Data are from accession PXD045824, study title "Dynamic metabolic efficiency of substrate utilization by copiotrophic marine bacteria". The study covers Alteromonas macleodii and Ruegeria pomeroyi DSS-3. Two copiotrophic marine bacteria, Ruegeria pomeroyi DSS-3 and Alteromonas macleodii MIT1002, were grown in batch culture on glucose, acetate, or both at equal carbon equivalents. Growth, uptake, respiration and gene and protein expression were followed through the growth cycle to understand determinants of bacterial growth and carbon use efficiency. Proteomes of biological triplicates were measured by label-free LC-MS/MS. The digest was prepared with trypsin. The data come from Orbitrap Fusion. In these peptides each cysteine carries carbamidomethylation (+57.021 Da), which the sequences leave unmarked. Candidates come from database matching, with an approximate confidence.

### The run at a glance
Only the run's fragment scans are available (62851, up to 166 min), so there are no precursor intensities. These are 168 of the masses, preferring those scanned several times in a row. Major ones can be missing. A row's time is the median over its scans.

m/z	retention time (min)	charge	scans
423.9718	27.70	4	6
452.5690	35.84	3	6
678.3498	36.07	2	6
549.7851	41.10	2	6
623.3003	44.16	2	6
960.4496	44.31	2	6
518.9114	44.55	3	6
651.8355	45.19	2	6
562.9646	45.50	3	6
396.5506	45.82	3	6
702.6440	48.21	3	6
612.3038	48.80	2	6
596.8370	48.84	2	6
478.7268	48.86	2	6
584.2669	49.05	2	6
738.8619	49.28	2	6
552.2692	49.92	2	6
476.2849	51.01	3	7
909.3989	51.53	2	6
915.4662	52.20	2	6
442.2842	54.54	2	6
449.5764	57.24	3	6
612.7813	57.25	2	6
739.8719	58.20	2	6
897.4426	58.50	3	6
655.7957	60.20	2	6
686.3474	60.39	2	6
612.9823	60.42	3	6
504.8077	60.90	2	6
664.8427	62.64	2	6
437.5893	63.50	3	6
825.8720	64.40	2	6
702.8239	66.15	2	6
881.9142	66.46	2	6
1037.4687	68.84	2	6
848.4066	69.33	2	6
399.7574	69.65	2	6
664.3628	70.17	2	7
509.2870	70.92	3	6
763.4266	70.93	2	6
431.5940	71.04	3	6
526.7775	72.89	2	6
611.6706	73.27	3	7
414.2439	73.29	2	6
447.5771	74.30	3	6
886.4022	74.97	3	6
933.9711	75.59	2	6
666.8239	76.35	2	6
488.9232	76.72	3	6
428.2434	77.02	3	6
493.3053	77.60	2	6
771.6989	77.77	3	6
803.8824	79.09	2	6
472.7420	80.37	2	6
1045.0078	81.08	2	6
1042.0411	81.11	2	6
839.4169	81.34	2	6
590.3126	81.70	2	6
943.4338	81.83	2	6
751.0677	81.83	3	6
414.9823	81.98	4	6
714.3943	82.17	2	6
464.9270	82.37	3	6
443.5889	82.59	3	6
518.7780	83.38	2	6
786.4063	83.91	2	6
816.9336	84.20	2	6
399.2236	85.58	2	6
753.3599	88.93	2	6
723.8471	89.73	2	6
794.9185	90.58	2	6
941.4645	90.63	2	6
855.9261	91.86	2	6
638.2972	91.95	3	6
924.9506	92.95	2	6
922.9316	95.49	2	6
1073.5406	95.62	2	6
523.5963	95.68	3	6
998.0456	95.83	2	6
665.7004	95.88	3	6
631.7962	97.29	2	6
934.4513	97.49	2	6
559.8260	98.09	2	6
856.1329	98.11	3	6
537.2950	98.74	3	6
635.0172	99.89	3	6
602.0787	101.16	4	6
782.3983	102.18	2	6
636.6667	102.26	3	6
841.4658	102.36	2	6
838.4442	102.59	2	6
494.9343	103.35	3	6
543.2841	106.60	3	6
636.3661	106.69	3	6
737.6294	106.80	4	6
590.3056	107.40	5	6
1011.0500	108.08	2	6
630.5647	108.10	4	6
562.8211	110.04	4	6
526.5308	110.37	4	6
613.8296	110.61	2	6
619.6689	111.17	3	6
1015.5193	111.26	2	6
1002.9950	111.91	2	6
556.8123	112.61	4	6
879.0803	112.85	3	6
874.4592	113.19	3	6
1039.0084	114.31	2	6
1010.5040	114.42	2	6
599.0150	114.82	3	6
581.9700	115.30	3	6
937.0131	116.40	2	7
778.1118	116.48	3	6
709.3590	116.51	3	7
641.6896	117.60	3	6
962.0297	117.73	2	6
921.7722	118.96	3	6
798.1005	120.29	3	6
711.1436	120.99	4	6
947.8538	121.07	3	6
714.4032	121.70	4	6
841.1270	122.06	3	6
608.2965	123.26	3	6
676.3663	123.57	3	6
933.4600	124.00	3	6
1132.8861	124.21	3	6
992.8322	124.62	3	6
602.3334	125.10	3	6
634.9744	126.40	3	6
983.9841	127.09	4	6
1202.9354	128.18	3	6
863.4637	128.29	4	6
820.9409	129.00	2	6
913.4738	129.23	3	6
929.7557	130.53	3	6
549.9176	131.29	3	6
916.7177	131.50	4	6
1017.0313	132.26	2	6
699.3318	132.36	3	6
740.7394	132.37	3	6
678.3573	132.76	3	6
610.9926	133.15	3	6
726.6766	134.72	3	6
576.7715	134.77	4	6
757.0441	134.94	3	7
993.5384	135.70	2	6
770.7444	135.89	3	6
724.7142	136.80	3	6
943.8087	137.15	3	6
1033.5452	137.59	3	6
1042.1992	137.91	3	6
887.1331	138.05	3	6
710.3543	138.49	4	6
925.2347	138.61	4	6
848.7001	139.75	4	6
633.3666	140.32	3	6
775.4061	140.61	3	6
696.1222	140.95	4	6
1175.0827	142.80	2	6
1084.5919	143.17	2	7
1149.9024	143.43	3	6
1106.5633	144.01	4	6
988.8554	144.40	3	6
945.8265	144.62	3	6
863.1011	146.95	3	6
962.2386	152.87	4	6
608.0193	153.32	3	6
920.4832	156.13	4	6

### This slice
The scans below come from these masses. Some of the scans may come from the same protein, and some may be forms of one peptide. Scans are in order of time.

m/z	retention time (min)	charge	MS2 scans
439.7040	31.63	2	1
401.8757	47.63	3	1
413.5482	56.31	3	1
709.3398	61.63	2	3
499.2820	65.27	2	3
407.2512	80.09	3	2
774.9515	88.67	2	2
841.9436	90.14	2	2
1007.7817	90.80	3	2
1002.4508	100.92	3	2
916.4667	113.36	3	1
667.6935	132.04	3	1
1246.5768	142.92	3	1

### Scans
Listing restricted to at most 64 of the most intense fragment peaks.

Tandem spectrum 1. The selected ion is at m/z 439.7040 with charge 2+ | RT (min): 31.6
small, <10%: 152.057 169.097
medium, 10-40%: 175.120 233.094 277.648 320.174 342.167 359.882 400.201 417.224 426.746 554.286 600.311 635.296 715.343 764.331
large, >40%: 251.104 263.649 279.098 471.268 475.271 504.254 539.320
Fragment matches: y1 +R = 175.12 | y4 +PAQ = 471.27 | y5 +E = 600.31 | y6 +D = 715.34 | b2 +YD = 279.10 | a2 = 251.10
Putative peptide: YDEPAQR
Confidence: 0.99
Source protein: Electron transfer flavoprotein-ubiquinone oxidoreductase (SPO0316, Q5LXA0)
Looks chimeric with: RYPHEMSGGQR, charge 3, m/z 439.87; its peaks: b2 = 320.17 | b3 = 417.22 | y5 = 504.25 | b4 = 554.29 | y6 = 635.30

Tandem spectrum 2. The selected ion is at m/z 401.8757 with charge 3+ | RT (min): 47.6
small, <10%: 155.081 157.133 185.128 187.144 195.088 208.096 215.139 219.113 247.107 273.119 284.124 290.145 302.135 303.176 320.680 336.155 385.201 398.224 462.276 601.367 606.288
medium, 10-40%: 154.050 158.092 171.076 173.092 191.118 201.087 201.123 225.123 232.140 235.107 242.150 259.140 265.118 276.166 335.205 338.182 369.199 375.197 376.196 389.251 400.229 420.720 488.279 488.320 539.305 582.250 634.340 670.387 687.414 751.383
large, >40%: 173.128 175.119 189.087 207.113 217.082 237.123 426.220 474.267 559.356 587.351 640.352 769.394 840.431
Fragment matches: y1 +R = 175.12 | y2 +G = 232.14 | y3 +H = 369.20 | y4 +G = 426.22 | y5 +L = 539.31 | y6 +T = 640.35 | y6 2+ = 320.68 | y7 +E = 769.39 | y7 2+ = 385.20 | y8 +A = 840.43 | y8 2+ = 420.72 | b2 +VT = 201.12 | y1-NH3 = 158.09 | y7-H2O = 751.38 | y7-H2O 2+ = 376.20 | a2 = 173.13 | int AET-H2O = 284.12 | int AET = 302.14 | int TYA = 336.16
Putative peptide: VTYAETLGHGR
Confidence: 0.99
Source protein: ParA family protein (SPO0461, Q5LW81)
Looks chimeric with: LQAVITR, charge 2, m/z 400.75; its peaks: b2 = 242.15 | y2 = 276.17 | y3 = 389.25 | y4 = 488.32 | y5 = 559.36 | y6 = 687.41

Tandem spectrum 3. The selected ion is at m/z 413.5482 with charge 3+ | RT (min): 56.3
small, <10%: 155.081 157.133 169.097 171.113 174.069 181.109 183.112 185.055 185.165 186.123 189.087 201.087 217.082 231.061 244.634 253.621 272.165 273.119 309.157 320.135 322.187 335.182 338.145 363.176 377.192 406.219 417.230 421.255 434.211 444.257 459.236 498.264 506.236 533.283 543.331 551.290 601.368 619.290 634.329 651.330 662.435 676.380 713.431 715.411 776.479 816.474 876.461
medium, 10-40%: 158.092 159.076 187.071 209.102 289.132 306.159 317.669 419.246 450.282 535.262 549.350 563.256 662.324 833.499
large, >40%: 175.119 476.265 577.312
Fragment matches: y1 +R = 175.12 | y2 +M = 306.16 | y3 +L = 419.25 | y4 +G = 476.27 | y5 +T = 577.31 | y6 +V = 676.38 | y8 +AE = 876.46 | b2 +GP = 155.08 | b4 +AH = 363.18 | b5 +A = 434.21 | b6 +E = 563.26 | b7 +V = 662.32 | y1-NH3 = 158.09 | y2-NH3 = 289.13 | y4-NH3 = 459.24 | a4 = 335.18 | a5 = 406.22 | a6 = 535.26 | a7 = 634.33 | int TG = 159.08 | int PA = 169.10 | int GL = 171.11 | int AH-CO = 181.11 | int AE = 201.09 | int AH = 209.10 | int HAE-H2O = 320.14 | int HAE = 338.15 | int PAHA = 377.19 | int PAHAE = 506.24
Putative peptide: GPAHAEVTGLMR
Confidence: 0.99
Source protein: ParA family protein (SPO0461, Q5LW81)
Looks chimeric with: ADDTGNLVFRK, charge 3, m/z 412.55; its peaks: b2 = 187.07 | y3 = 450.28 | y4 = 549.35 | y5 = 662.44 | y6 = 776.48 | y7 = 833.50

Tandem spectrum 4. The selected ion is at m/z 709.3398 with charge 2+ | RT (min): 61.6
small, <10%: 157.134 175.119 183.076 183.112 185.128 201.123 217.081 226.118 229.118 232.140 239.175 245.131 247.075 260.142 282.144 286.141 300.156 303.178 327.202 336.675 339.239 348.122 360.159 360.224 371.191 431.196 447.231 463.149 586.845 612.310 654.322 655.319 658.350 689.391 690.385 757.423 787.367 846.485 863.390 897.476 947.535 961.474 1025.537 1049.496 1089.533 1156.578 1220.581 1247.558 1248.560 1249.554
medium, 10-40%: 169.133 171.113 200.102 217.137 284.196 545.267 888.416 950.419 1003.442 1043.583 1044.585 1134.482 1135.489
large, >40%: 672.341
Fragment matches: y1 +R = 175.12 | y2 +G = 232.14 | y3 +A = 303.18 | y5 +GS = 447.23 | y7 +PQ = 672.34 | y7 2+ = 336.68 | y8 +D = 787.37 | y9 +T = 888.42 | y10 +D = 1003.44 | y11 +M = 1134.48 | y12 +L = 1247.56 | b2 +VA = 171.11 | b3 +L = 284.20 | y7-NH3 = 655.32 | int AL-CO = 157.13 | int AL = 185.13 | int DT = 217.08 | int LM-CO = 217.14 | int PQ = 226.12 | int LM = 245.13 | int MD = 247.08 | int MDT = 348.12 | int LMD = 360.16 | int ALMD = 431.20 | int MDTD = 463.15 | y11 13C = 1135.49 | y12 13C = 1248.56 | y12 13C2 = 1249.55
Putative peptide: VALMDTDPQGSAGR
Confidence: 0.99
Source protein: ParA family protein (SPO0461, Q5LW81)

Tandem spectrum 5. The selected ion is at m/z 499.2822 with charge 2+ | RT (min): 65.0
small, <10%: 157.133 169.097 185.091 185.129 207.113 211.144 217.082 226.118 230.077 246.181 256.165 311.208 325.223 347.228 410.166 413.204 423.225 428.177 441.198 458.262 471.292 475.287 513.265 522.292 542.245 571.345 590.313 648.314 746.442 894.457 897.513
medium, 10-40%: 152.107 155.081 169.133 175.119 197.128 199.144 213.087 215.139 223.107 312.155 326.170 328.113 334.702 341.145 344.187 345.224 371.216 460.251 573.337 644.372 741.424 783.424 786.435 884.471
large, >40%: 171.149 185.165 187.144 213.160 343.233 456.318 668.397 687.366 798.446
Fragment matches: y2 +VK = 246.18 | y3 +P = 343.23 | y4 +L = 456.32 | y5 +D = 571.35 | y6 +P = 668.40 | y6 2+ = 334.70 | y7 +D = 783.42 | y8 +T = 884.47 | b2 +LT = 215.14 | b5 +DPD = 542.25 | y3-H2O = 325.22 | b2-H2O = 197.13 | b3-H2O = 312.16 | a2 = 187.14 | int PDL = 326.17 | int DPD = 328.11 | int PDLP = 423.23 | int DPDL = 441.20 | int PDLPV = 522.29
Putative peptide: LTDPDLPVK
Confidence: 0.99
Source protein: Electron transfer flavoprotein-ubiquinone oxidoreductase (SPO0316, Q5LXA0)
Looks chimeric with: VVGPALDAVR, charge 2, m/z 498.80; its peaks: y1 = 175.12 | b2 = 199.14 | b3 = 256.17 | y3 = 345.22 | y4 = 460.25 | y5 = 573.34 | y6 = 644.37 | y7 = 741.42 | y8 = 798.45 | y9 = 897.51

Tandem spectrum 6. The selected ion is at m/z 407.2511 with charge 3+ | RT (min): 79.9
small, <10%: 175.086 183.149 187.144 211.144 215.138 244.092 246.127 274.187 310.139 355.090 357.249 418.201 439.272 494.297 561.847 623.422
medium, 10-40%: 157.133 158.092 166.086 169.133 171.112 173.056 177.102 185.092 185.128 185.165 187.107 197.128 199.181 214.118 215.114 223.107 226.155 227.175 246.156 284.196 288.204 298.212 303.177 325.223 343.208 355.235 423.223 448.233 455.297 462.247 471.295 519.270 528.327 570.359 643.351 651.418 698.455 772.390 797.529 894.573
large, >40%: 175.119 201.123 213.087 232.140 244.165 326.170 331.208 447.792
Fragment matches: y2 +PK = 244.17 | y3 +L = 357.25 | y4 +N = 471.30 | y5 +V = 570.36 | y6 +K = 698.46 | y7 +V = 797.53 | y8 +P = 894.57 | y8 2+ = 447.79 | y10 2+ +DL = 561.85 | b2 +PD = 213.09 | b3 +L = 326.17 | b4 +P = 423.22 | y2-H2O = 226.16 | a2 = 185.09 | int PVK = 325.22 | int KVNL = 455.30 | int PVKVNL = 651.42
Putative peptide: PDLPVKVNLPK
Confidence: 0.99
Source protein: Electron transfer flavoprotein-ubiquinone oxidoreductase (SPO0316, Q5LXA0)

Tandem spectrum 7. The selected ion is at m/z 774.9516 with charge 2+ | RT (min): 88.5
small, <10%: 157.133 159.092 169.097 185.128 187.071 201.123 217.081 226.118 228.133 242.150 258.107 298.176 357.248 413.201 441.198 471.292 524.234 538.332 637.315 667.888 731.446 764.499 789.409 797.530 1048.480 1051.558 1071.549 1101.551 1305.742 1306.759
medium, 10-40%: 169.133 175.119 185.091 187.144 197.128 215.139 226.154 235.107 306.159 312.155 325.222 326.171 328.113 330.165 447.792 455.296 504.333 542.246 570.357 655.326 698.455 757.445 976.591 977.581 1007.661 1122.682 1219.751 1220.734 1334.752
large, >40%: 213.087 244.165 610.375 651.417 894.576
Relative to scan 6, the neutral mass is about 329.16 Da heavier. Recurring here: that scan's y2, y3, y4, y5, y6, y7, y8 and y8 2+. Shifted by that mass: that scan's b2 to 542.25 (b5 here), b3 to 655.33 (b6 here).
Fragment matches: y2 +PK = 244.17 | y3 +L = 357.25 | y4 +N = 471.29 | y5 +V = 570.36 | y6 +K = 698.46 | y7 +V = 797.53 | y8 +P = 894.58 | y8 2+ = 447.79 | y9 +L = 1007.66 | y9 2+ = 504.33 | y10 +D = 1122.68 | y11 +P = 1219.75 | y11 2+ = 610.38 | y12 2+ +D = 667.89 | b2 +LT = 215.14 | b3 +D = 330.17 | b5 +PD = 542.25 | b6 +L = 655.33 | b12 = 1305.74 | y2-H2O = 226.15 | b2-H2O = 197.13 | b3-H2O = 312.16 | b5-H2O = 524.23 | b6-H2O = 637.32 | a2 = 187.14 | int DP-CO = 185.09 | int DP = 213.09 | int TD = 217.08 | int NL = 228.13 | int PVK = 325.22 | int PDL = 326.17 | int DPD = 328.11 | int DPDL = 441.20 | int KVNL = 455.30 | int PVKVN = 538.33 | int PVKVNL = 651.42
Putative peptide: LTDPDLPVKVNLPK
Confidence: 0.99
Source protein: Electron transfer flavoprotein-ubiquinone oxidoreductase (SPO0316, Q5LXA0)

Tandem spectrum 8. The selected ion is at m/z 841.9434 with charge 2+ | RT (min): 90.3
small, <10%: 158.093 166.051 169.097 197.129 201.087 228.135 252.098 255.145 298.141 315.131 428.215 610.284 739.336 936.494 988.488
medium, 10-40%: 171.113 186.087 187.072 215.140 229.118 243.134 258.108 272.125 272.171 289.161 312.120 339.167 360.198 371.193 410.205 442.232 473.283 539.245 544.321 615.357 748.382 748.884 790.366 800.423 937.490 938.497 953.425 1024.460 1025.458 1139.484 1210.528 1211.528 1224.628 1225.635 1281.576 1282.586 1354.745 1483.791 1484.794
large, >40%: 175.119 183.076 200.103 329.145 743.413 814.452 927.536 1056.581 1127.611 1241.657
Fragment matches: y1 +R = 175.12 | y2 +N = 289.16 | y3 +A = 360.20 | y4 +L = 473.28 | y5 +A = 544.32 | y6 +A = 615.36 | y7 +Q = 743.41 | y8 +A = 814.45 | y9 +L = 927.54 | y10 +E = 1056.58 | y11 +A = 1127.61 | y12 +N = 1241.66 | y13 +L = 1354.75 | y14 +E = 1483.79 | b2 +AQ = 200.10 | b3 +E = 329.15 | b4 +L = 442.23 | y1-NH3 = 158.09 | y12-NH3 = 1224.63 | b2-NH3 = 183.08 | b3-NH3 = 312.12 | b5-NH3 = 539.25 | b6-NH3 = 610.28 | int NA = 186.09 | int AE = 201.09 | int EL-CO = 215.14 | int LN = 228.14 | int EL = 243.13 | int QE = 258.11 | int NAE = 315.13 | int QEL = 371.19 | int ELNA = 428.22 | y12-NH3 13C = 1225.64 | y14 13C = 1484.79
Putative peptide: AQELNAELAQAALANR
Confidence: 0.99
Source protein: ParA family protein (SPO0461, Q5LW81)
Looks chimeric with: GDVEAADAYGMSGWPR, charge 2, m/z 841.37; its peaks: b3 = 272.13 | y2 = 272.17 | y7 = 790.37 | y8 = 953.43 | y9 = 1024.46 | y11 = 1210.53

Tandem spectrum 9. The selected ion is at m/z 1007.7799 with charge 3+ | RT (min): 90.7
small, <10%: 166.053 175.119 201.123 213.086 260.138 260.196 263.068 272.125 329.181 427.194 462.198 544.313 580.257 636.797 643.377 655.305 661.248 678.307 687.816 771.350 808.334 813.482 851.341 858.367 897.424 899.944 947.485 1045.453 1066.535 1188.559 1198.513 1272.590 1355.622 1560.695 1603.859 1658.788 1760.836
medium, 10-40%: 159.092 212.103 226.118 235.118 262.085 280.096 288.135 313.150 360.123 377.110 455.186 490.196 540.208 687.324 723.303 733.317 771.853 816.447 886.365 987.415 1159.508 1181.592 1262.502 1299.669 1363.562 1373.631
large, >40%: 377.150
Fragment matches: y1 +M(ox) = 166.05 | y2 +N = 280.10 | y3 +P = 377.15 | y4 +Y = 540.21 | y7 +GPN = 808.33 | y12 = 1262.50 | y13 +T = 1363.56 | b2 +TC = 262.09 | b3 +D = 377.11 | b4 +I = 490.20 | b6 +KD = 733.32 | b9 +PSQ = 1045.45 | b10 +N = 1159.51 | b10 2+ = 580.26 | b11 +I = 1272.59 | b11 2+ = 636.80 | b12 +T = 1373.63 | b12 2+ = 687.32 | b14 +WV = 1658.79 | y2-NH3 = 263.07 | y3-CH4SO = 313.15 | y3-NH3 = 360.12 | y12-CH4SO = 1198.51 | b12-H2O = 1355.62 | b12-H2O 2+ = 678.31 | b13-H2O 2+ = 771.35 | b13-NH3 2+ = 771.85 | a4 = 462.20 | int VT = 201.12 | int PN = 212.10 | int DP = 213.09 | int PQ = 226.12 | int TW-CO = 260.14 | int TW = 288.14 | int NIT = 329.18 | int PSQN = 427.19 | int PQGGD = 455.19 | immonium W = 159.09
Putative peptide: TCDIKDPSQNITWVTPQGGDGPNYPNM(ox)
Confidence: 0.99
Source protein: Electron transfer flavoprotein-ubiquinone oxidoreductase (SPO0316, Q5LXA0)

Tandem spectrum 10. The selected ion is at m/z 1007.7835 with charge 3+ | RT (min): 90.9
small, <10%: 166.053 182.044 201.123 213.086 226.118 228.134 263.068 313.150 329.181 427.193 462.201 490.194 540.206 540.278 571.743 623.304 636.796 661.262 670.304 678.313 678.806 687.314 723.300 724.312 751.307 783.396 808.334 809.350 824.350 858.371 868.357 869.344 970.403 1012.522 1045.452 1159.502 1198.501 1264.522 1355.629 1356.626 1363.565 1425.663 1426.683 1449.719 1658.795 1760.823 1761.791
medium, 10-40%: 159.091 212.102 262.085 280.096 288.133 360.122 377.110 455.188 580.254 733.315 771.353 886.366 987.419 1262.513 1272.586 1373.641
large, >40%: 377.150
Same precursor as scan 9 and at about the same time. The peaks in common include that scan's b14, y1, y2, y3, y4, y7, y12 and y13.
Fragment matches: y1 +M(ox) = 166.05 | y2 +N = 280.10 | y3 +P = 377.15 | y4 +Y = 540.21 | y6 +PN = 751.31 | y7 +G = 808.33 | y12 = 1262.51 | y13 +T = 1363.57 | b2 +TC = 262.09 | b3 +D = 377.11 | b4 +I = 490.19 | b6 +KD = 733.32 | b9 +PSQ = 1045.45 | b10 +N = 1159.50 | b10 2+ = 580.25 | b11 +I = 1272.59 | b11 2+ = 636.80 | b12 +T = 1373.64 | b12 2+ = 687.31 | b14 +WV = 1658.80 | y2-NH3 = 263.07 | y3-CH4SO = 313.15 | y3-NH3 = 360.12 | b10-NH3 2+ = 571.74 | b12-H2O = 1355.63 | b12-NH3 = 1356.63 | b12-H2O 2+ = 678.31 | b12-NH3 2+ = 678.81 | b13-H2O 2+ = 771.35 | a4 = 462.20 | int VT = 201.12 | int PN = 212.10 | int DP = 213.09 | int PQ = 226.12 | int NI = 228.13 | int TW = 288.13 | int NIT = 329.18 | int PSQN = 427.19 | int PQGGD = 455.19 | int PSQNI = 540.28 | immonium W = 159.09
Putative peptide: TCDIKDPSQNITWVTPQGGDGPNYPNM(ox)
Confidence: 0.99
Source protein: Electron transfer flavoprotein-ubiquinone oxidoreductase (SPO0316, Q5LXA0)

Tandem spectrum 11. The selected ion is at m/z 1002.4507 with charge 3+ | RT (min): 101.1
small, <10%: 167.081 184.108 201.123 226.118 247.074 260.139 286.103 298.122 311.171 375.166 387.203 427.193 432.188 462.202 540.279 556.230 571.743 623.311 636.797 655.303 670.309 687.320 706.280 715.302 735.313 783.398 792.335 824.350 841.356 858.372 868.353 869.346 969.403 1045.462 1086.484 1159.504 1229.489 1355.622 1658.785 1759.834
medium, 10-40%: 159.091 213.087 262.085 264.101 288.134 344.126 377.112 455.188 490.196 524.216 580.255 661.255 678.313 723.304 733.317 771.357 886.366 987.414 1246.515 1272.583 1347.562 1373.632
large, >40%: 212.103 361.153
Against scan 9, this peptide measures about 15.99 Da lighter. The peaks in common include that scan's b9, b10, b10 2+, b11, b11 2+, b12, b12 2+ and b14. Moved by the same mass: that scan's y2 to 264.10, y3 to 361.15, y4 to 524.22, y7 to 792.34, y12 to 1246.52.
Fragment matches: y2 +NM = 264.10 | y3 +P = 361.15 | y4 +Y = 524.22 | y6 +PN = 735.31 | y7 +G = 792.34 | y12 = 1246.52 | y13 +T = 1347.56 | b2 +TC = 262.09 | b3 +D = 377.11 | b4 +I = 490.20 | b6 +KD = 733.32 | b9 +PSQ = 1045.46 | b10 +N = 1159.50 | b10 2+ = 580.26 | b11 +I = 1272.58 | b11 2+ = 636.80 | b12 +T = 1373.63 | b12 2+ = 687.32 | b14 +WV = 1658.79 | b15 +T = 1759.83 | y2-NH3 = 247.07 | y3-NH3 = 344.13 | y12-NH3 = 1229.49 | b6-H2O = 715.30 | b10-NH3 2+ = 571.74 | b12-H2O = 1355.62 | b12-H2O 2+ = 678.31 | b13-H2O 2+ = 771.36 | a4 = 462.20 | int PN-CO = 184.11 | int VT = 201.12 | int PN = 212.10 | int DP = 213.09 | int PQ = 226.12 | int TW-CO = 260.14 | int TW = 288.13 | int PNY = 375.17 | int TWV = 387.20 | int PSQN = 427.19 | int GPNY = 432.19 | int PQGGD = 455.19 | int PSQNI = 540.28 | immonium W = 159.09
Putative peptide: TCDIKDPSQNITWVTPQGGDGPNYPNM
Confidence: 0.99
Source protein: Electron transfer flavoprotein-ubiquinone oxidoreductase (SPO0316, Q5LXA0)

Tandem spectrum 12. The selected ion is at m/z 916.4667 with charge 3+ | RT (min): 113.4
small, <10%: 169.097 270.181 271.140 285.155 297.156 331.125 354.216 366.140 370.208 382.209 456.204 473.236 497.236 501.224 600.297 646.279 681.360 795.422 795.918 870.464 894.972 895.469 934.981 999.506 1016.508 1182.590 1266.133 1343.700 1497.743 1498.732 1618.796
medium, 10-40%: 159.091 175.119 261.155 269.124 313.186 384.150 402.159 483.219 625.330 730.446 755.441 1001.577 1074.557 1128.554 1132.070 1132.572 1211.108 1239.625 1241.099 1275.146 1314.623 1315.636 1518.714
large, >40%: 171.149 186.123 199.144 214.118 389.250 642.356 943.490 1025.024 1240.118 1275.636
Fragment matches: y1 +R = 175.12 | y3 +LT = 389.25 | y6 +ILD = 730.45 | y8 +RD = 1001.58 | y14 2+ = 795.42 | y16 2+ +AQ = 894.97 | y17 2+ +P = 943.49 | y18 2+ +Y = 1025.02 | y19 2+ +V = 1074.56 | y20 2+ +D = 1132.07 | y21 2+ +T = 1182.59 | y22 2+ +G = 1211.11 | y23 2+ +G = 1239.63 | y24 2+ +A = 1275.15 | b2 +VV = 199.14 | b3 +A = 270.18 | b7 = 600.30 | y3-H2O 2+ = 186.12 | y11-NH3 = 1343.70 | y17-NH3 2+ = 934.98 | y18-NH3 2+ = 1016.51 | y24-H2O 2+ = 1266.13 | b8-H2O = 681.36 | a2 = 171.15 | int PA = 169.10 | int VAGG = 285.16 | int PAQ = 297.16 | int GGTD = 331.13 | y14 2+ 13C = 795.92 | y16 2+ 13C = 895.47 | y20 2+ 13C = 1132.57 | y23 2+ 13C = 1240.12
Putative peptide: VVAGGTDVYPAQGTAPFDRDILDLTR
Confidence: 0.99
Source protein: Xanthine dehydrogenase family protein, medium subunit (SPO0831, Q5LV71)
Looks chimeric with: NVVGFWEEDIPGNINK, charge 2, m/z 915.95; its peaks: b2 = 214.12 | y2 = 261.16 | b3 = 313.19 | b4 = 370.21 | y6 = 642.36 | y7 = 755.44 | y8 = 870.46 | y9 = 999.51 | y10 = 1128.55 | y11 = 1314.62 | y13 = 1518.71

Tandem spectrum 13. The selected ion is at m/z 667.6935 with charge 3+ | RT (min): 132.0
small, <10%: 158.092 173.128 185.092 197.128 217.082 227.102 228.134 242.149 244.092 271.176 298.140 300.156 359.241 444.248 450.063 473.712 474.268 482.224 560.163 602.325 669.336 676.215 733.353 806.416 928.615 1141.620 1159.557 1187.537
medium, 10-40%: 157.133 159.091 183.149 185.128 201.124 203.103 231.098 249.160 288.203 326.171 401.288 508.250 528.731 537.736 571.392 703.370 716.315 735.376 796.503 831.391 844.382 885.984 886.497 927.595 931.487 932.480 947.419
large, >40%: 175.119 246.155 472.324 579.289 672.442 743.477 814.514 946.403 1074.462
Fragment matches: y1 +R = 175.12 | y2 +L = 288.20 | y3 +L = 401.29 | y4 +A = 472.32 | y5 +V = 571.39 | y6 +T = 672.44 | y7 +A = 743.48 | y8 +A = 814.51 | y9 +I = 927.60 | y16 2+ = 885.98 | b2 +TE = 231.10 | b7 = 831.39 | b8 +D = 946.40 | b8 2+ = 473.71 | b9 +Q = 1074.46 | b9 2+ = 537.74 | b10 +I = 1187.54 | y1-NH3 = 158.09 | y2-NH3 = 271.18 | y8-H2O = 796.50 | b9-H2O 2+ = 528.73 | a2 = 203.10 | a10 = 1159.56 | int IA-CO = 157.13 | int TV-CO = 173.13 | int IA = 185.13 | int TV = 201.12 | int ES = 217.08 | int QI = 242.15 | int DQ = 244.09
Putative peptide: TESDRIEDQIAATVALLR
Confidence: 0.99
Source protein: Uncharacterized protein (SPO2942, Q5LPA6)
Looks chimeric with: LYDTYGFPLDLTQDALR, charge 3, m/z 667.67; its peaks: y3 = 359.24 | y4 = 474.27 | y5 = 602.33 | y6 = 703.37 | y8 = 931.49 | y10 = 1141.62

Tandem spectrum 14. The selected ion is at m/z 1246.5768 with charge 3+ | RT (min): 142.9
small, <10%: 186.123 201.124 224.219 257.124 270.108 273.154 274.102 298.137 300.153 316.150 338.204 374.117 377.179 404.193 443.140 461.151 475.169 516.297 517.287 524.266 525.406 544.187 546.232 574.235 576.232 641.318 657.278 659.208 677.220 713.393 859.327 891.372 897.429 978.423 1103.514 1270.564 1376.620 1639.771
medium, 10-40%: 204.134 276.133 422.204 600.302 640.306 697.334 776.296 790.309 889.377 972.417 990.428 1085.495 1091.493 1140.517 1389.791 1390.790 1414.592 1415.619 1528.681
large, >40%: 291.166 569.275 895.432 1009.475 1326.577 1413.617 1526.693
Fragment matches: -
Putative peptide: none found

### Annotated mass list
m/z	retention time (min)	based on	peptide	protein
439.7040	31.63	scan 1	YDEPAQR	Electron transfer flavoprotein-ubiquinone oxidoreductase (Q5LXA0)
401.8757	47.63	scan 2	VTYAETLGHGR	ParA family protein (Q5LW81)
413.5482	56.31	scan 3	GPAHAEVTGLMR	ParA family protein (Q5LW81)
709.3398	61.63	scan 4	VALMDTDPQGSAGR	ParA family protein (Q5LW81)
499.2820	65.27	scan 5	LTDPDLPVK	Electron transfer flavoprotein-ubiquinone oxidoreductase (Q5LXA0)
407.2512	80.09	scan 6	PDLPVKVNLPK	Electron transfer flavoprotein-ubiquinone oxidoreductase (Q5LXA0)
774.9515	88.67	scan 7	LTDPDLPVKVNLPK	Electron transfer flavoprotein-ubiquinone oxidoreductase (Q5LXA0)
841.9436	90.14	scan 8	AQELNAELAQAALANR	ParA family protein (Q5LW81)
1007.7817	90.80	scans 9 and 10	TCDIKDPSQNITWVTPQGGDGPNYPNM(ox)	Electron transfer flavoprotein-ubiquinone oxidoreductase (Q5LXA0)
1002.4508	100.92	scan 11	TCDIKDPSQNITWVTPQGGDGPNYPNM	Electron transfer flavoprotein-ubiquinone oxidoreductase (Q5LXA0)
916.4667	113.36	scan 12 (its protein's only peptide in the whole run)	VVAGGTDVYPAQGTAPFDRDILDLTR	Xanthine dehydrogenase family protein, medium subunit (Q5LV71) (rests on one peptide)
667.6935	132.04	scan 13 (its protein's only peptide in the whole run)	TESDRIEDQIAATVALLR	Uncharacterized protein (Q5LPA6) (rests on one peptide)
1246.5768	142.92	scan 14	unknown	-

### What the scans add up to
- Scans 1, 5, 6, 7, 9, 10 and 11: 5 peptides of Electron transfer flavoprotein-ubiquinone oxidoreductase (SPO0316, Q5LXA0). These scans cover residues 472-492 and 522-548 of its 548 residues.
- Scans 2, 3, 4 and 8: 4 peptides of ParA family protein (SPO0461, Q5LW81). These scans cover residues 34-47, 156-182 and 190-201 of its 209 residues.